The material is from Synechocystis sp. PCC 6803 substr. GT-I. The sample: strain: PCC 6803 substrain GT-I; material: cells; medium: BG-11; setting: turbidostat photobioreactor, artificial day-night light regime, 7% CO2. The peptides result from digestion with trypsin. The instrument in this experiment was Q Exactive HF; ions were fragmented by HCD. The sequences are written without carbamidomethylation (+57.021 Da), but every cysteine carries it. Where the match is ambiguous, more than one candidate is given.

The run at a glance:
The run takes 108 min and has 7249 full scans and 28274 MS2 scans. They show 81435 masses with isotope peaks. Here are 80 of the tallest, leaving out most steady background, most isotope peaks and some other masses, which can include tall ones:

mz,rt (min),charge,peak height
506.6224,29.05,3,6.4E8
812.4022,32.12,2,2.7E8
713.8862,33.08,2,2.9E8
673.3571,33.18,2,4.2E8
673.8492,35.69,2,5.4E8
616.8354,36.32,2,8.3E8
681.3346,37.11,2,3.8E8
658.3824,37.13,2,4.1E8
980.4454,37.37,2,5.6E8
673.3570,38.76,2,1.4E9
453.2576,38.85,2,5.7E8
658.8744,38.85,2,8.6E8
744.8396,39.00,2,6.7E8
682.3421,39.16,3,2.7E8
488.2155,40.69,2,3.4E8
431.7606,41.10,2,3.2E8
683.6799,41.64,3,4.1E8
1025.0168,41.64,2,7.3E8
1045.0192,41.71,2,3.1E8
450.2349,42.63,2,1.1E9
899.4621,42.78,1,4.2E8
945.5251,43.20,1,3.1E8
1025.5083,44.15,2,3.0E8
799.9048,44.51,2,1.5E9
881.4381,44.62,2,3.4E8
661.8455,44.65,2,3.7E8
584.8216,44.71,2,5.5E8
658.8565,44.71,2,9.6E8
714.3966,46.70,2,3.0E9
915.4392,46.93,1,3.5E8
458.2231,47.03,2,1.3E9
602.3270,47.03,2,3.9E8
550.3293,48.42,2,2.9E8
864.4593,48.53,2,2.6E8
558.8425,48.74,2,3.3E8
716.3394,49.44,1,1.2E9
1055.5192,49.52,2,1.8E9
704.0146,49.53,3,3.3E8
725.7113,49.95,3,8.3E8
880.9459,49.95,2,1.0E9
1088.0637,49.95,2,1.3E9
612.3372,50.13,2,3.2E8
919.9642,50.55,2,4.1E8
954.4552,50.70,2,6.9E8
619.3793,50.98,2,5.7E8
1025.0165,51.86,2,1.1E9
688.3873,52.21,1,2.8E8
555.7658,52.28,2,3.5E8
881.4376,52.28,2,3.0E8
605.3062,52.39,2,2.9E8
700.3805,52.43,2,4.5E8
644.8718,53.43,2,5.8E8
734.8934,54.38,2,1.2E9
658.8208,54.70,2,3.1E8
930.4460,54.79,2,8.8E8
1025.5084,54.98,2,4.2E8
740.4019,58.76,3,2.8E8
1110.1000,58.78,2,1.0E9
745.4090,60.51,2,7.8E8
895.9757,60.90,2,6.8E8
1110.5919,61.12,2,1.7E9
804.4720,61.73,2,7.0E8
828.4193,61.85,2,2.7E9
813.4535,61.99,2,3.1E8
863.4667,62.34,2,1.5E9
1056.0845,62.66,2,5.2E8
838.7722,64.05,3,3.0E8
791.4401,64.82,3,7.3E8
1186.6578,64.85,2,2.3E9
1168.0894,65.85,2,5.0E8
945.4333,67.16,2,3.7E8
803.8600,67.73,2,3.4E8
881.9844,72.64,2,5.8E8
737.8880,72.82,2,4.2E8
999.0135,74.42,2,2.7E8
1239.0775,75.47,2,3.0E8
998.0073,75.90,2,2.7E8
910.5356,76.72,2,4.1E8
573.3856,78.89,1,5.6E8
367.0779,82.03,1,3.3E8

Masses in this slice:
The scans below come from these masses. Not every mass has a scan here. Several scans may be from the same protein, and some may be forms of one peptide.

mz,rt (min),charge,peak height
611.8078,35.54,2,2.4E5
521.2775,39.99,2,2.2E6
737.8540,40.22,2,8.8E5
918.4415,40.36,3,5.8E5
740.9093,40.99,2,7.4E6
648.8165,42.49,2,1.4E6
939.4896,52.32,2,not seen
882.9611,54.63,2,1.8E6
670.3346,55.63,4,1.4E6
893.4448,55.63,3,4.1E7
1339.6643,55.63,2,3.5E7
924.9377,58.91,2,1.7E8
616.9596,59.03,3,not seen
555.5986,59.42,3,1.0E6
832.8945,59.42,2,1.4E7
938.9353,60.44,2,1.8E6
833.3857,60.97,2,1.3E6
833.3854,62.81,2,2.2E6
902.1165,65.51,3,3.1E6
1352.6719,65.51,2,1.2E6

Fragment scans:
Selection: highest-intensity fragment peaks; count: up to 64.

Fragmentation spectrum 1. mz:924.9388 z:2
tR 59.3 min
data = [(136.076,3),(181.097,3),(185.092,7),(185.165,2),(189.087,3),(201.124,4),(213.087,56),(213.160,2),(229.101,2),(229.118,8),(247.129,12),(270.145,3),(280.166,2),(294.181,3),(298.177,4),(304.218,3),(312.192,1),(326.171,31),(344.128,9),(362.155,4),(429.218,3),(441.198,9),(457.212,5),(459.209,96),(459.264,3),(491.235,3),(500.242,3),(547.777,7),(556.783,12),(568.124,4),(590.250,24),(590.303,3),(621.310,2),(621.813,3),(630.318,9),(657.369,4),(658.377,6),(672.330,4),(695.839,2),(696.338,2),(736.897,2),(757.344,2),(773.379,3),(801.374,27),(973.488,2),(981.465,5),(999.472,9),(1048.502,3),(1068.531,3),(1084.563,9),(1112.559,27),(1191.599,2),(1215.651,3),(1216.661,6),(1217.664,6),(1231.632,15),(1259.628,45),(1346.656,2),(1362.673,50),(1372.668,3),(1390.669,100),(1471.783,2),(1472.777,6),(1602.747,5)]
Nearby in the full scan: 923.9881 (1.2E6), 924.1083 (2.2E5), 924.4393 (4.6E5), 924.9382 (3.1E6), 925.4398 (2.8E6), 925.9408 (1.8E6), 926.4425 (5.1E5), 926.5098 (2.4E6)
Potential peptides:
* GIDRETEPTLFMPDLD (confidence 99%)
Protein: Photosystem II CP43 reaction center protein (psbC, P09193)
Peak identities:
y(2) 247.129
y(3) 362.155
y(4) 459.209
y(5) 590.250
y(9) 1048.502
b(6) 672.330
b(7) 801.374
b(9) 999.472
b(9)++ 500.242
b(10) 1112.559
b(10)++ 556.783
b(11) 1259.628
b(11)++ 630.318
b(12) 1390.669
b(12)++ 695.839
b(14) 1602.747
y(2)-H2O 229.118
y(4)-H2O 441.198
b(9)-H2O 981.465
b(9)-H2O++ 491.235
b(10)-H2O++ 547.777
b(11)-H2O++ 621.310
b(12)-H2O 1372.668
a(7) 773.379
a(10) 1084.563
a(11) 1231.632
a(12) 1362.673
internal PD-CO 185.092
internal PD 213.087
internal MP 229.101
internal PTL-H2O 294.181
internal PTL 312.192
internal PDL 326.171
internal MPD 344.128
internal MPDL 457.212
internal PTLF 459.264
internal PTLFM 590.303
b(11)-H2O++ 13C 621.813
b(12)++ 13C 696.338

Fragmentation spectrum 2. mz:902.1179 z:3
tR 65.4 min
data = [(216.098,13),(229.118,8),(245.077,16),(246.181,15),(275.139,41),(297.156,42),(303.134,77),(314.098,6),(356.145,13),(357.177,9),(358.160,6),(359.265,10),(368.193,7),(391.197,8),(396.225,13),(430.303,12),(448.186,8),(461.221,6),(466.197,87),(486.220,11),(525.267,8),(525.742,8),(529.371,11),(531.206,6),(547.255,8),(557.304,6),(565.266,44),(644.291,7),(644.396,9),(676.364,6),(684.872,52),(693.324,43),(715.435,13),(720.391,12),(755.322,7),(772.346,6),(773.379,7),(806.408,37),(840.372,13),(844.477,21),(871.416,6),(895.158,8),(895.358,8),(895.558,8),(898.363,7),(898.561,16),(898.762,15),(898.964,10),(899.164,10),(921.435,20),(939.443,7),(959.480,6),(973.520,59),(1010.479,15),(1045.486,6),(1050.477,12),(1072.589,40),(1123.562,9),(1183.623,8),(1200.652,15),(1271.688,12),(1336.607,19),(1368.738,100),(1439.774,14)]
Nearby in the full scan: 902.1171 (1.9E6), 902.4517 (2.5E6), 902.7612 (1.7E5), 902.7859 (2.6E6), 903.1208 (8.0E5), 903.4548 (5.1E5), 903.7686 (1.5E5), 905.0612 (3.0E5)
Potential peptides:
* (+26)-EFYVQLDESQAPAQVEEADVAIVK (confidence 90%)
Protein: Sll1873 protein (sll1873, P74135)
Peak identities:
y(2) 246.181
y(3) 359.265
y(4) 430.303
y(5) 529.371
y(6) 644.396
y(7) 715.435
y(8) 844.477
y(9) 973.520
y(10) 1072.589
y(11) 1200.652
y(12) 1271.688
y(13) 1368.738
y(13)++ 684.872
y(14) 1439.774
y(14)++ 720.391
b(2) 303.134
b(3) 466.197
b(4) 565.266
b(5) 693.324
b(6) 806.408
b(7) 921.435
b(8) 1050.477
b(11) 1336.607
y(11)-NH3 1183.623
y(13)-NH3++ 676.364
b(3)-H2O 448.186
b(4)-H2O 547.255
a(2) 275.139
internal SQ 216.098
internal LD 229.118
internal DE 245.077
internal QAP 297.156
internal QLD 357.177
internal LDE 358.160
internal QAPA 368.193
internal YVQ 391.197
internal PAQV 396.225
internal QLDE 486.220
internal PAQVE 525.267

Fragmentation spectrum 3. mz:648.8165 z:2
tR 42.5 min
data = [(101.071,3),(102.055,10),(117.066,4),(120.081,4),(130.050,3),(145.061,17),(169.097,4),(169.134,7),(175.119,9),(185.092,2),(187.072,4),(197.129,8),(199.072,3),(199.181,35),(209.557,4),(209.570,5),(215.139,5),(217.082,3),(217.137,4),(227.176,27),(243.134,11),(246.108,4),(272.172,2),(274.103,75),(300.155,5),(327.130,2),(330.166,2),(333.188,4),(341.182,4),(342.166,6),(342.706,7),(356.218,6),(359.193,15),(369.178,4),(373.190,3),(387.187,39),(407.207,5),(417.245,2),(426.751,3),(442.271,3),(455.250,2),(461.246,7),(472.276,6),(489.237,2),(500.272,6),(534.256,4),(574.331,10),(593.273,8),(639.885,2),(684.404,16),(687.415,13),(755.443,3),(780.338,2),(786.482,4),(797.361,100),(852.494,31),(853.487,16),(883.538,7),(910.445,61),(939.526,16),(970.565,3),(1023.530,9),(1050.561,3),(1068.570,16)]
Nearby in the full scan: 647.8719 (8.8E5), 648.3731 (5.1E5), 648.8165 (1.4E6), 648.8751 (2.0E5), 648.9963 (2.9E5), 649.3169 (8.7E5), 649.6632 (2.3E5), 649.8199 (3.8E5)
Potential peptides:
* SGEIIFGGETMR (confidence 99%)
Protein: Photosystem II CP43 reaction center protein (psbC, P09193)
Peak identities:
y(1) 175.119
y(3) 407.207
y(5) 593.273
y(7) 797.361
y(8) 910.445
y(9) 1023.530
b(2) 145.061
b(3) 274.103
b(4) 387.187
b(5) 500.272
y(7)-NH3 780.338
b(4)-H2O 369.178
a(2) 117.066
a(3) 246.108
a(4) 359.193
a(5) 472.276
internal GE 187.072
internal II-CO 199.181
internal EI-CO 215.139
internal II 227.176
internal EI 243.134
internal GEI 300.155
internal EII 356.218
imm. E 102.055
imm. F 120.081

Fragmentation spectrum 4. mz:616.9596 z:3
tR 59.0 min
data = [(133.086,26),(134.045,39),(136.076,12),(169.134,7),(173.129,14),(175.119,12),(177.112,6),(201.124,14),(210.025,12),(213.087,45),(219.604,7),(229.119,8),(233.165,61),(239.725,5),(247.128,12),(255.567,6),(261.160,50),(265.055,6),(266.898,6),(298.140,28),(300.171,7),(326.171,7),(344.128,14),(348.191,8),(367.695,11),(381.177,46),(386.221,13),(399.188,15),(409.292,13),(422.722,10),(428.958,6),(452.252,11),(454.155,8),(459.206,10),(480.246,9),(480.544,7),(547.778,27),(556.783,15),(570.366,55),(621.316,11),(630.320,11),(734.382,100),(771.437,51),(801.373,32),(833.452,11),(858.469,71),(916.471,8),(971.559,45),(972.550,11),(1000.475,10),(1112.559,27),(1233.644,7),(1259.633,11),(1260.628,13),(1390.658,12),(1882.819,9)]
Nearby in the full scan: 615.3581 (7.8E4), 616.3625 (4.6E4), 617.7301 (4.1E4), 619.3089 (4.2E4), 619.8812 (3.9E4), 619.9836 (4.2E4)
Same neutral mass as scan 1, in a different charge state and at about the same time. Shared peaks include that scan's b(7), b(10), b(10)++, b(11), b(11)++, b(12), y(2) and y(4).
Potential peptides:
* GIDRETEPTLFMPDLD (confidence 90%)
Protein: Photosystem II CP43 reaction center protein (psbC, P09193)
Peak identities:
y(1) 134.045
y(2) 247.128
y(4) 459.206
b(7) 801.373
b(10) 1112.559
b(10)++ 556.783
b(11) 1259.633
b(11)++ 630.320
b(12) 1390.658
y(2)-H2O 229.119
b(10)-H2O++ 547.778
b(11)-H2O++ 621.316
b(11) 13C 1260.628

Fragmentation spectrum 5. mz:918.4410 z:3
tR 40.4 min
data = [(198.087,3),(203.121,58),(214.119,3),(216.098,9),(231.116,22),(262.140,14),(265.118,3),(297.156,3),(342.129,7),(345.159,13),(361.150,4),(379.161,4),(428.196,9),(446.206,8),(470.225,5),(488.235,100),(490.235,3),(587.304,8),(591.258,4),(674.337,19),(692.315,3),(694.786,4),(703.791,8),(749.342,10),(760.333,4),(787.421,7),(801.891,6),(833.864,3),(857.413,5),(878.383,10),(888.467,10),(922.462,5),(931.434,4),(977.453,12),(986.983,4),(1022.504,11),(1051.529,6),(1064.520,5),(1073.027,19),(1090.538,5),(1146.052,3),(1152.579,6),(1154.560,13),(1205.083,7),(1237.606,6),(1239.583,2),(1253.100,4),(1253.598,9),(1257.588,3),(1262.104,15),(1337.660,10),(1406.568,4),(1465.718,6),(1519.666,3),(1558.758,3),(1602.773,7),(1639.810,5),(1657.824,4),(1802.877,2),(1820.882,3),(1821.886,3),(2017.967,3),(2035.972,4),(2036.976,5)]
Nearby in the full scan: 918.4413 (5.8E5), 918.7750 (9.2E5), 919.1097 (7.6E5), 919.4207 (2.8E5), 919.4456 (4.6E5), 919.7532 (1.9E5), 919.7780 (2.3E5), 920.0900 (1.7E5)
Potential peptides:
* MVNTYTAEIQHQGQTYTISVPEDK (confidence 99%)
Protein: Ferredoxin (petF, P73388)
Peak identities:
y(2) 262.140
y(4) 488.235
y(5) 587.304
y(6) 674.337
y(7) 787.421
y(8) 888.467
y(9) 1051.529
y(10) 1152.579
y(12) 1337.660
y(13) 1465.718
y(14) 1602.773
y(14)++ 801.891
y(16)++ 922.462
y(17)++ 986.983
y(18)++ 1022.504
y(19)++ 1073.027
y(20)++ 1154.560
y(21)++ 1205.083
y(22)++ 1262.104
b(2) 231.116
b(3) 345.159
b(4) 446.206
y(4)-H2O 470.225
y(15)-NH3++ 857.413
y(19)-NH3++ 1064.520
y(20)-NH3++ 1146.052
y(22)-H2O++ 1253.100
y(22)-NH3++ 1253.598
b(4)-H2O 428.196
b(5)-H2O 591.258
a(2) 203.121
internal NT-H2O 198.087
internal VN 214.119
internal NT 216.098
internal TY 265.118
internal PED 342.129
internal NTY-H2O 361.150
internal NTY 379.161

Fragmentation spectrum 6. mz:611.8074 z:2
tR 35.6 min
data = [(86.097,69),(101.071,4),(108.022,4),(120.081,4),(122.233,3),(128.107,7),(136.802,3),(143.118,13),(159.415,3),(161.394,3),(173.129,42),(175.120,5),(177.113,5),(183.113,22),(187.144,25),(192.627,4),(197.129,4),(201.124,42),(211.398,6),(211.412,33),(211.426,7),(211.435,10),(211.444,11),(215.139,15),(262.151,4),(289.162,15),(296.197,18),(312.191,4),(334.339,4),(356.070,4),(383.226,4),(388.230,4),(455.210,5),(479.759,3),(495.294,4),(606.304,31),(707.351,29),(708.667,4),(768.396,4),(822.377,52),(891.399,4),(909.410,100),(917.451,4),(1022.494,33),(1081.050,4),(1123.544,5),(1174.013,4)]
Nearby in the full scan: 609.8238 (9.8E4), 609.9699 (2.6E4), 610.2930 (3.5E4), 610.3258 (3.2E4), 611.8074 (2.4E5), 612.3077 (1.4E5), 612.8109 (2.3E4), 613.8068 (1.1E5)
Potential peptides:
* VTLSN(deam)TSMVGGR (confidence 99%)
Protein: Photosystem II CP43 reaction center protein (psbC, P09193)
Peak identities:
y(1) 175.120
y(3) 289.162
y(4) 388.230
y(6) 606.304
y(7) 707.351
y(8) 822.377
y(9) 909.410
y(9)++ 455.210
y(10) 1022.494
y(11) 1123.544
b(2) 201.124
y(9)-H2O 891.399
b(2)-H2O 183.113
b(3)-H2O 296.197
b(4)-H2O 383.226
a(2) 173.129
internal TL-CO 187.144
internal TL-H2O 197.129
internal TL 215.139
imm. L/I 86.097

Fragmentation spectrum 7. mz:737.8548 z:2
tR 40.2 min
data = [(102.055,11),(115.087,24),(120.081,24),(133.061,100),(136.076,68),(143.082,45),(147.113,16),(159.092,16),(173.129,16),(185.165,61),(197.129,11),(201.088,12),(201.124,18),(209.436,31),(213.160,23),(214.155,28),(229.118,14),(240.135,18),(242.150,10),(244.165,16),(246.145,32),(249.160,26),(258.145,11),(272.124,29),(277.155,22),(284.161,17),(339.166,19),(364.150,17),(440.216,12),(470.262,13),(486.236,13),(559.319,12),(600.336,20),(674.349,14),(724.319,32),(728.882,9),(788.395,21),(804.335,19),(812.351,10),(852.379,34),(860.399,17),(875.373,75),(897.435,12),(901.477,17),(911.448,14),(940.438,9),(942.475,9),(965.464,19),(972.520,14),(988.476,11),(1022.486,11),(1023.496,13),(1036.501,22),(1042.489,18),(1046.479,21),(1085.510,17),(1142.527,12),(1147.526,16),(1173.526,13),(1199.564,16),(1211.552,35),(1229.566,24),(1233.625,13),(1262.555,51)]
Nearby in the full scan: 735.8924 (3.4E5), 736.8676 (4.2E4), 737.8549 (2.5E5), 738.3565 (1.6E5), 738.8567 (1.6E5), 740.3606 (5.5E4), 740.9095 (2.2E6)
Potential peptides:
* AAEYMTHAPLGSLN (confidence 99%)
Protein: Photosystem II CP43 reaction center protein (psbC, P09193)
Peak identities:
y(1) 133.061
y(2) 246.145
y(6) 600.336
b(2) 143.082
b(3) 272.124
b(7) 804.335
b(8) 875.373
b(10) 1085.510
b(11) 1142.527
b(12) 1229.566
y(2)-NH3 229.118
y(10)-NH3 1023.496
b(12)-H2O 1211.552
a(2) 115.087
internal LGS-H2O 240.135
internal LGS 258.145
internal AEY 364.150
imm. E 102.055
imm. Y 136.076

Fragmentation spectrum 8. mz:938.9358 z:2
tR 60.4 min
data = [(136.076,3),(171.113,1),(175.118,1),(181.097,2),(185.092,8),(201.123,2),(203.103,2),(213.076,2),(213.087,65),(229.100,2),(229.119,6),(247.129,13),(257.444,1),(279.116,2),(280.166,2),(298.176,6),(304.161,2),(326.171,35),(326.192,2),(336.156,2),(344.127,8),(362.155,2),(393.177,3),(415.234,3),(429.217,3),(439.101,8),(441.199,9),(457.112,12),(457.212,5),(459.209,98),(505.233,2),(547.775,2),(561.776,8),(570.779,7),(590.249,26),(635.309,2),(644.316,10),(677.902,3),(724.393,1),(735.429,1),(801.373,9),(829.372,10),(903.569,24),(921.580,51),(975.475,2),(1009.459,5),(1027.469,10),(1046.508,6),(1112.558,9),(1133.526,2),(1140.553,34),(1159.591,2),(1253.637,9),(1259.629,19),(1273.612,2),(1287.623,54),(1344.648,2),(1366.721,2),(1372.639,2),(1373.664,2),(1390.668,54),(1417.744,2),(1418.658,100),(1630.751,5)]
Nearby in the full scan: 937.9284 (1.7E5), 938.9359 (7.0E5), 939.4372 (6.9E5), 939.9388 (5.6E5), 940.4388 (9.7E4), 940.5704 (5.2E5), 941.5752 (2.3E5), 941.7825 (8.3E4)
Relative to scan 1, the neutral mass is about 27.99 Da heavier. Shared peaks include that scan's b(7), y(2), y(3), y(4) and y(5). Moved by the same mass, divided by the ion's charge: scan 1's b(9) to 1027.469, b(10) to 1140.553, b(10)++ to 570.779, b(11) to 1287.623, b(11)++ to 644.316.
Potential peptides:
* GIDRETEPT(fo)LFMPDLD (confidence 55%)
* GIDRET(fo)EPTLFMPDLD (confidence 30%)
Same sequence; the site is what is uncertain.
Protein: Photosystem II CP43 reaction center protein (psbC, P09193)
Peak identities, taking the likeliest candidate:
y(2) 247.129
y(3) 362.155
y(4) 459.209
y(5) 590.249
b(2) 171.113
b(7) 801.373
b(9) 1027.469
b(10) 1140.553
b(10)++ 570.779
b(11) 1287.623
b(11)++ 644.316
b(12) 1418.658
b(14) 1630.751
y(2)-H2O 229.119
y(4)-H2O 441.199
b(9)-H2O 1009.459
b(9)-H2O++ 505.233
b(10)-H2O++ 561.776
b(11)-H2O++ 635.309
a(10) 1112.558
a(11) 1259.629
a(12) 1390.668
internal PD-CO 185.092
internal PD 213.087
internal MP 229.100
internal FM 279.116
internal PDL 326.171
internal MPD 344.127
internal MPDL 457.212

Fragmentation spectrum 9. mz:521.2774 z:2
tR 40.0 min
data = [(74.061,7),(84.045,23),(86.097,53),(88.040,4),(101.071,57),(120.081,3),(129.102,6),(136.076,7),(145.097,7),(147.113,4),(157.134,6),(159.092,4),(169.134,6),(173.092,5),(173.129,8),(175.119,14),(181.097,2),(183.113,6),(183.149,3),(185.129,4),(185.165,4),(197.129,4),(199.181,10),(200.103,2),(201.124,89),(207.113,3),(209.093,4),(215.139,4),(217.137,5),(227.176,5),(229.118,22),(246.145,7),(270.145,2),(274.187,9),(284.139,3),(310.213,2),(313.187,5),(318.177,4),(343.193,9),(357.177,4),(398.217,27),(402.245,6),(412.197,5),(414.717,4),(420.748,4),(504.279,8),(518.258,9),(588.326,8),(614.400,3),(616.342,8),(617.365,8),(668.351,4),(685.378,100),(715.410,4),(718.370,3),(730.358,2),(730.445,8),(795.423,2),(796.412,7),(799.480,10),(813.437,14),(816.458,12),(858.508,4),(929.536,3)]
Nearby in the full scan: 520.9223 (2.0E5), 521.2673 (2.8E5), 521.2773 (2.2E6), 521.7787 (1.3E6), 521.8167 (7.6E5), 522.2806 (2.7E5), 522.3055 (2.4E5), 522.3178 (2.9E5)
Potential peptides:
* DIQPWQVR (confidence 99%)
Protein: Photosystem II CP43 reaction center protein (psbC, P09193)
Peak identities:
y(1) 175.119
y(2) 274.187
y(3) 402.245
y(4) 588.326
y(5) 685.378
y(5)++ 343.193
y(6) 813.437
b(2) 229.118
b(3) 357.177
y(5)-NH3 668.351
y(6)-NH3 796.412
a(1) 88.040
a(2) 201.124
internal PW 284.139
internal QPW 412.197
imm. Q-NH3 84.045
imm. L/I 86.097
imm. Q 101.071
imm. W 159.092

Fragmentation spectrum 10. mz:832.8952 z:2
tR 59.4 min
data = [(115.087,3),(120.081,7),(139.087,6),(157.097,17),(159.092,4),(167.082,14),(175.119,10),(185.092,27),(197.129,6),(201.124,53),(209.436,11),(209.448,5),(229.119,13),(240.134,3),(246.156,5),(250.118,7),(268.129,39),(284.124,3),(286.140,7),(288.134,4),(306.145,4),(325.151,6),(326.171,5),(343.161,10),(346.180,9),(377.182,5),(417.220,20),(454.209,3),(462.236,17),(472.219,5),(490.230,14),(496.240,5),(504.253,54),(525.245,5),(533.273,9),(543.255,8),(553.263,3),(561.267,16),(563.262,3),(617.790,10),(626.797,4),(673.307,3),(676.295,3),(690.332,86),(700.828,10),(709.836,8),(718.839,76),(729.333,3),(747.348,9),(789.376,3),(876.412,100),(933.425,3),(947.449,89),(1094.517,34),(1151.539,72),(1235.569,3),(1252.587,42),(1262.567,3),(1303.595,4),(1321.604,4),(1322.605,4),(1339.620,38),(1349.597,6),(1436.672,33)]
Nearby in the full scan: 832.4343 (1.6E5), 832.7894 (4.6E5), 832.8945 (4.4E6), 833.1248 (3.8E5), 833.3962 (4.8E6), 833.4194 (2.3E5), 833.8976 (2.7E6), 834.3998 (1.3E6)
Potential peptides:
* DLPSTGFAWWSGNAR (confidence 99%)
Protein: Photosystem II CP43 reaction center protein (psbC, P09193)
Peak identities:
y(1) 175.119
y(2) 246.156
y(4) 417.220
y(5) 504.253
y(6) 690.332
y(7) 876.412
y(8) 947.449
y(9) 1094.517
y(10) 1151.539
y(11) 1252.587
y(11)++ 626.797
y(12) 1339.620
y(13) 1436.672
y(13)++ 718.839
b(2) 229.119
b(3) 326.171
b(8) 789.376
y(6)-NH3 673.307
y(11)-NH3 1235.569
y(11)-H2O++ 617.790
y(12)-H2O 1321.604
y(13)-H2O++ 709.836
b(5)-H2O 496.240
b(6)-H2O 553.263
a(2) 201.124
internal PS-CO 157.097
internal PS-H2O 167.082
internal PS 185.092
internal PST-H2O 268.129
internal PST 286.140
internal TGF-H2O 288.134
internal TGF 306.145
internal PSTG 343.161
internal TGFA 377.182
internal PSTGF 490.230
internal PSTGFA 561.267
imm. F 120.081
imm. W 159.092
y(12)-H2O 13C 1322.605

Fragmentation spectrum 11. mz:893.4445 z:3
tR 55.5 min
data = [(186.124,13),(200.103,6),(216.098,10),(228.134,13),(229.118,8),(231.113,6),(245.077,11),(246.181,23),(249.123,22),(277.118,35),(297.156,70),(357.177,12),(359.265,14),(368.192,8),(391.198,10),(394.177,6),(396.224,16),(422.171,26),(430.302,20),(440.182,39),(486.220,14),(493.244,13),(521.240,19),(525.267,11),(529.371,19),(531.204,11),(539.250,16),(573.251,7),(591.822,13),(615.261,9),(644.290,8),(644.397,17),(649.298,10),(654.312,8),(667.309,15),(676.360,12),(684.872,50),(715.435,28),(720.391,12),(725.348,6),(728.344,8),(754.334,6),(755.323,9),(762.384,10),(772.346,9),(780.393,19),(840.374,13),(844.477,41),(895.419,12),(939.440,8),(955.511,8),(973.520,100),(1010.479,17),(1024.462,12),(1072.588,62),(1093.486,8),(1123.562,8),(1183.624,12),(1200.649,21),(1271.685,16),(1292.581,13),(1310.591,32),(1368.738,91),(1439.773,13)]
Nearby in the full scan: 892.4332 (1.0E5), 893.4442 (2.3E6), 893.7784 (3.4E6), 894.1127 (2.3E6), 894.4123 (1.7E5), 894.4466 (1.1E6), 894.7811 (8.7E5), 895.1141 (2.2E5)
Against scan 2, the neutral mass is about 26.02 Da lighter. Recurring here: that scan's y(9), y(10), y(11), y(12), y(13), y(13)++, y(14) and y(14)++. Shifted by that mass: scan 2's b(2) to 277.118, b(3) to 440.182, b(4) to 539.250, b(5) to 667.309, b(6) to 780.393.
Potential peptides:
* EFYVQLDESQAPAQVEEADVAIVK (confidence 99%)
Protein: Sll1873 protein (sll1873, P74135)
Peak identities:
y(2) 246.181
y(3) 359.265
y(4) 430.302
y(5) 529.371
y(6) 644.397
y(7) 715.435
y(8) 844.477
y(9) 973.520
y(10) 1072.588
y(11) 1200.649
y(12) 1271.685
y(13) 1368.738
y(13)++ 684.872
y(14) 1439.773
y(14)++ 720.391
b(2) 277.118
b(3) 440.182
b(4) 539.250
b(5) 667.309
b(6) 780.393
b(7) 895.419
b(8) 1024.462
b(11) 1310.591
y(9)-H2O 955.511
y(11)-NH3 1183.624
y(11)-H2O++ 591.822
y(13)-NH3++ 676.360
b(3)-H2O 422.171
b(4)-H2O 521.240
b(5)-H2O 649.298
b(6)-H2O 762.384
b(9)-H2O 1093.486
b(11)-H2O 1292.581
a(2) 249.123
internal QA 200.103
internal SQ 216.098
internal VQ 228.134
internal LD 229.118
internal DE 245.077
internal QAP 297.156
internal QLD 357.177
internal QAPA 368.192
internal YVQ 391.198
internal PAQV 396.224
internal QLDE 486.220
internal PAQVE 525.267
internal PAQVEE 654.312

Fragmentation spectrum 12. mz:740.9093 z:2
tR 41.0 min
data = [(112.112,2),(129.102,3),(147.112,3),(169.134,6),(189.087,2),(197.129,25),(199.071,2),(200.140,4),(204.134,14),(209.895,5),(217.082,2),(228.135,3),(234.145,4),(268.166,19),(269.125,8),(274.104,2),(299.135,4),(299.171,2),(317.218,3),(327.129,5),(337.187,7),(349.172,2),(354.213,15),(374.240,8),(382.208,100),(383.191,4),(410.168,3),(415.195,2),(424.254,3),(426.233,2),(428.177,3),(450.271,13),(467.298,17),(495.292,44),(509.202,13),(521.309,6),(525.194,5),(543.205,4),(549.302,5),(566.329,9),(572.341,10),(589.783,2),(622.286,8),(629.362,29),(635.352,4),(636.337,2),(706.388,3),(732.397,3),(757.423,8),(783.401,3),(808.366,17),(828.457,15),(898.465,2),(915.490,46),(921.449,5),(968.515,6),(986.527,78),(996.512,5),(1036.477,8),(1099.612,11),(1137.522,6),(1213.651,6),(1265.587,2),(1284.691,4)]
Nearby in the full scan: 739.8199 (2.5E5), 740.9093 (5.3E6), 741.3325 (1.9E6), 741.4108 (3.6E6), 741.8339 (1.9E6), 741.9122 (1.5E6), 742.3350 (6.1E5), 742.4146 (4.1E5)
Potential peptides:
* (+26)-LGANIASAQGPTGLGK (confidence 90%)
Protein: Photosystem II CP43 reaction center protein (psbC, P09193)
Peak identities:
y(1) 147.112
y(2) 204.134
y(3) 317.218
y(4) 374.240
y(6) 572.341
y(7) 629.362
y(8) 757.423
y(9) 828.457
y(10) 915.490
y(11) 986.527
y(12) 1099.612
y(13) 1213.651
y(14) 1284.691
b(2) 197.129
b(3) 268.166
b(4) 382.208
b(5) 495.292
b(6) 566.329
y(1)-H2O 129.102
y(10)-NH3 898.465
y(11)-H2O 968.515
b(6)-NH3 549.302
b(7)-H2O 635.352
b(7)-NH3 636.337
b(8)-H2O 706.388
a(1) 112.112
a(2) 169.134
a(4) 354.213
a(5) 467.298
p-NH3++ 732.397
internal NI-CO 200.140
internal NI 228.135
internal ANI 299.171
internal PTGLG 426.233

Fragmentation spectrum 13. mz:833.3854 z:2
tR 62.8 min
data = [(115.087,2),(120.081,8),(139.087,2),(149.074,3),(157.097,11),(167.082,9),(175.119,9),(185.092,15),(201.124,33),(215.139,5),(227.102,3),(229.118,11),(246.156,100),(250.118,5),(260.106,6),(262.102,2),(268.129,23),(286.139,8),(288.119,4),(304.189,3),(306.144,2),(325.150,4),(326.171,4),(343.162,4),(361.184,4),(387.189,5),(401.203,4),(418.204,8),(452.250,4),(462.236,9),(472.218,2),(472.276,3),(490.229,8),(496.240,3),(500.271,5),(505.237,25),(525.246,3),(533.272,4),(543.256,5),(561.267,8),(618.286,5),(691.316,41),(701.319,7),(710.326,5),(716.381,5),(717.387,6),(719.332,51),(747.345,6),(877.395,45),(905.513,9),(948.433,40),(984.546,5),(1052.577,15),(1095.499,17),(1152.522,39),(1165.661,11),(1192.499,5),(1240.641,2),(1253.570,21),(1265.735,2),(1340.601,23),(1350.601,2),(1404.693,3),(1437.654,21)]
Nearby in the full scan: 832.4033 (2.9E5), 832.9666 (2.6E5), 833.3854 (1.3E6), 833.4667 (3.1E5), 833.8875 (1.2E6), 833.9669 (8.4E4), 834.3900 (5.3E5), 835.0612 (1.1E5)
Compared with scan 10, this peptide measures about 0.98 Da heavier. Shared peaks include that scan's b(2), b(3), y(1) and y(2). Shifted by that mass: scan 10's y(4) to 418.204, y(5) to 505.237, y(6) to 691.316, y(7) to 877.395, y(8) to 948.433.
Potential peptides:
* DLPSTGFAWWSGN(deam)AR (confidence 99%)
Protein: Photosystem II CP43 reaction center protein (psbC, P09193)
Peak identities:
y(1) 175.119
y(2) 246.156
y(3) 361.184
y(4) 418.204
y(5) 505.237
y(6) 691.316
y(7) 877.395
y(8) 948.433
y(9) 1095.499
y(10) 1152.522
y(11) 1253.570
y(12) 1340.601
y(13) 1437.654
y(13)++ 719.332
b(2) 229.118
b(3) 326.171
y(11)-H2O++ 618.286
y(13)-H2O++ 710.326
b(5)-H2O 496.240
a(2) 201.124
internal PS-CO 157.097
internal PS-H2O 167.082
internal PS 185.092
internal PST-H2O 268.129
internal PST 286.139
internal TGF 306.144
internal PSTG 343.162
internal PSTGF 490.229
internal PSTGFA 561.267
imm. F 120.081

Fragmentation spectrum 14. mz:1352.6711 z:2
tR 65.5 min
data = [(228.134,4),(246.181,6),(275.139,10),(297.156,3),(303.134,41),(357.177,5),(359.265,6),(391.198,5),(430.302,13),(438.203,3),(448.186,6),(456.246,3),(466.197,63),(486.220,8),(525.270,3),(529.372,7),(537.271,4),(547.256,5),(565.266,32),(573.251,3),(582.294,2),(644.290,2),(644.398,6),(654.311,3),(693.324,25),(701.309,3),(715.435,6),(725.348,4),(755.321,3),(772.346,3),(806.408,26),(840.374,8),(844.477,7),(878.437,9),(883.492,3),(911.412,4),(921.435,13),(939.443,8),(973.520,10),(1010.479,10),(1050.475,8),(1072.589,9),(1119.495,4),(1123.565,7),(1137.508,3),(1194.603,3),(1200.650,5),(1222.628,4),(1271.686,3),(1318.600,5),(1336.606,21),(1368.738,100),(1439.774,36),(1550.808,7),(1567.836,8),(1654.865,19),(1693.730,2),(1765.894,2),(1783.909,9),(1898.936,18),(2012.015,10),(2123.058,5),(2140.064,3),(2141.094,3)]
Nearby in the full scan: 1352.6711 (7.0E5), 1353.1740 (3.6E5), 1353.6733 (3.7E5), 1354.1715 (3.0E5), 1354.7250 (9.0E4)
The same neutral mass as scan 2, in a different charge state and at about the same time. Recurring here: scan 2's y(7), y(8), y(9), y(10), y(11), y(12), y(13) and y(14).
Potential peptides:
* (+26)-EFYVQLDESQAPAQVEEADVAIVK (confidence 90%)
Protein: Sll1873 protein (sll1873, P74135)
Peak identities:
y(2) 246.181
y(3) 359.265
y(4) 430.302
y(5) 529.372
y(6) 644.398
y(7) 715.435
y(8) 844.477
y(9) 973.520
y(10) 1072.589
y(11) 1200.650
y(12) 1271.686
y(13) 1368.738
y(14) 1439.774
y(15) 1567.836
y(16) 1654.865
y(17) 1783.909
y(18) 1898.936
y(19) 2012.015
y(20) 2140.064
b(2) 303.134
b(3) 466.197
b(4) 565.266
b(5) 693.324
b(6) 806.408
b(7) 921.435
b(8) 1050.475
b(9) 1137.508
b(11) 1336.606
y(15)-NH3 1550.808
y(17)-H2O 1765.894
y(20)-NH3 2123.058
b(3)-H2O 448.186
b(4)-H2O 547.256
b(9)-H2O 1119.495
b(11)-H2O 1318.600
a(2) 275.139
a(3) 438.203
a(4) 537.271
internal VQ 228.134
internal QAP 297.156
internal QLD 357.177
internal YVQ 391.198
internal VQLD 456.246
internal QLDE 486.220
internal PAQVE 525.270
internal PAQVEE 654.311

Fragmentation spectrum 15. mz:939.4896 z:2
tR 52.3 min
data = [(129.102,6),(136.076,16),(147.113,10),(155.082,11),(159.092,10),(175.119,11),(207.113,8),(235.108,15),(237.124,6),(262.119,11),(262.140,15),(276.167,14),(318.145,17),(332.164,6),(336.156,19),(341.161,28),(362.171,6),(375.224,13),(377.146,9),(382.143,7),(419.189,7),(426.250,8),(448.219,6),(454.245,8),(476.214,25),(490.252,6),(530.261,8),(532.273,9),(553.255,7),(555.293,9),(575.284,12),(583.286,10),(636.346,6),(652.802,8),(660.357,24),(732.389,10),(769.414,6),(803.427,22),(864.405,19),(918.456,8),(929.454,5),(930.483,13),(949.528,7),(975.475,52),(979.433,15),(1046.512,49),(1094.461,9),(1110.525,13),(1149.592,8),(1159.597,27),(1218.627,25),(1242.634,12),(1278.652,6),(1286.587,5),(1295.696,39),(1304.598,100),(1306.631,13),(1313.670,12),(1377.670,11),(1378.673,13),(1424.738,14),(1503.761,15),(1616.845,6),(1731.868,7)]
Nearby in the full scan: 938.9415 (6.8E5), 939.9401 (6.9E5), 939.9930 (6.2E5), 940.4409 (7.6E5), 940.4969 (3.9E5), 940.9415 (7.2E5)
Potential peptides:
* GPWLEPLRGPN(deam)GLDLDK (confidence 98%)
Protein: Photosystem II CP43 reaction center protein (psbC, P09193)
Peak identities:
y(1) 147.113
y(2) 262.140
y(3) 375.224
y(4) 490.252
y(6) 660.357
y(9) 929.454
y(12) 1295.696
y(13) 1424.738
y(14)++ 769.414
b(2) 155.082
b(3) 341.161
b(4) 454.245
b(5) 583.286
b(8) 949.528
b(11) 1218.627
b(14) 1503.761
b(15) 1616.845
b(16) 1731.868
y(1)-H2O 129.102
a(4) 426.250
a(5) 555.293
p-H2O++ 930.483
internal PLRGPN(deam) 636.346
imm. W 159.092

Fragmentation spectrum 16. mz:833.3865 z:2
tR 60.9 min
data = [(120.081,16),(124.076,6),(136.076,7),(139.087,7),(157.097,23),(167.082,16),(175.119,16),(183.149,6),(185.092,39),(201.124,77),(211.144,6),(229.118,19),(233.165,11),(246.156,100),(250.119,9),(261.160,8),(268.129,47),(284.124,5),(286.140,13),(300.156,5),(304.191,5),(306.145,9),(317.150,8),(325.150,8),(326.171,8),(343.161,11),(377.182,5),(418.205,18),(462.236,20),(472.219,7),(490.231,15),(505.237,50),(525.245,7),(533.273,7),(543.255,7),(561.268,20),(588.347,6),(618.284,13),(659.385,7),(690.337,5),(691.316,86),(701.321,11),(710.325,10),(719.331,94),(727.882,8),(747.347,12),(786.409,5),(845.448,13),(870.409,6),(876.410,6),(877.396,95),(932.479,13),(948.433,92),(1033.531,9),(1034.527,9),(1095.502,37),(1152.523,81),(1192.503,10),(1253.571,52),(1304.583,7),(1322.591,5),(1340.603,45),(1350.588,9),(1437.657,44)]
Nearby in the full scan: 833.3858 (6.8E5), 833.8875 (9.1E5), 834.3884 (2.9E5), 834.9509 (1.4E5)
Same precursor as scan 13, but 2 min earlier. The peaks in common include that scan's y(7), y(8), y(9), y(10), y(11), y(12), y(13) and y(13)++.
Potential peptides:
* DLPSTGFAWWSGN(deam)AR (confidence 99%)
Protein: Photosystem II CP43 reaction center protein (psbC, P09193)
Peak identities:
y(1) 175.119
y(2) 246.156
y(4) 418.205
y(5) 505.237
y(6) 691.316
y(7) 877.396
y(8) 948.433
y(9) 1095.502
y(10) 1152.523
y(11) 1253.571
y(12) 1340.603
y(13) 1437.657
y(13)++ 719.331
b(2) 229.118
b(3) 326.171
y(11)-H2O++ 618.284
y(12)-H2O 1322.591
y(13)-H2O++ 710.325
a(2) 201.124
internal PS-CO 157.097
internal PS-H2O 167.082
internal LP-CO 183.149
internal PS 185.092
internal LP 211.144
internal PST-H2O 268.129
internal PST 286.140
internal TGF 306.145
internal PSTG 343.161
internal TGFA 377.182
internal PSTGF 490.231
internal PSTGFA 561.268
imm. F 120.081

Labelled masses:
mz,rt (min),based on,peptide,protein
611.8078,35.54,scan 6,VTLSN(deam)TSMVGGR,psbC
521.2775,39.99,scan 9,DIQPWQVR,psbC
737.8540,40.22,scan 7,AAEYMTHAPLGSLN,psbC
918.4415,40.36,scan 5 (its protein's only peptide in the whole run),MVNTYTAEIQHQGQTYTISVPEDK,petF (rests on one peptide)
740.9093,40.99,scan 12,(+26)-LGANIASAQGPTGLGK,psbC
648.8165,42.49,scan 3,SGEIIFGGETMR,psbC
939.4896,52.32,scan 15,GPWLEPLRGPN(deam)GLDLDK,psbC
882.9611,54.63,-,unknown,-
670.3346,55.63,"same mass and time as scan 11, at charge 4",EFYVQLDESQAPAQVEEADVAIVK,Sll1873 protein (P74135)
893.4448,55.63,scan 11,EFYVQLDESQAPAQVEEADVAIVK,Sll1873 protein (P74135)
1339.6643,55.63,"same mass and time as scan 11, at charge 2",EFYVQLDESQAPAQVEEADVAIVK,Sll1873 protein (P74135)
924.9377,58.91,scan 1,GIDRETEPTLFMPDLD,psbC
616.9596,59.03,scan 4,GIDRETEPTLFMPDLD,psbC
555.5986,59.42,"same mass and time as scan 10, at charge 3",DLPSTGFAWWSGNAR,psbC
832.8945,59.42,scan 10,DLPSTGFAWWSGNAR,psbC
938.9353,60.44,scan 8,GIDRETEPT(fo)LFMPDLD (site uncertain),psbC
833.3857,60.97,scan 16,DLPSTGFAWWSGN(deam)AR,psbC
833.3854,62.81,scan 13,DLPSTGFAWWSGN(deam)AR,psbC
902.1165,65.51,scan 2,(+26)-EFYVQLDESQAPAQVEEADVAIVK,Sll1873 protein (P74135)
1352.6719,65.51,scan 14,(+26)-EFYVQLDESQAPAQVEEADVAIVK,Sll1873 protein (P74135)

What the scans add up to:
- Scans 1, 3, 4, 6, 7, 8, 9, 10, 12, 13, 15 and 16: 8 peptides of Photosystem II CP43 reaction center protein (psbC, P09193). These scans cover residues 2-28, 311-326, 333-344, 350-366, 370-377, 379-392 and 445-460 of its 460 residues.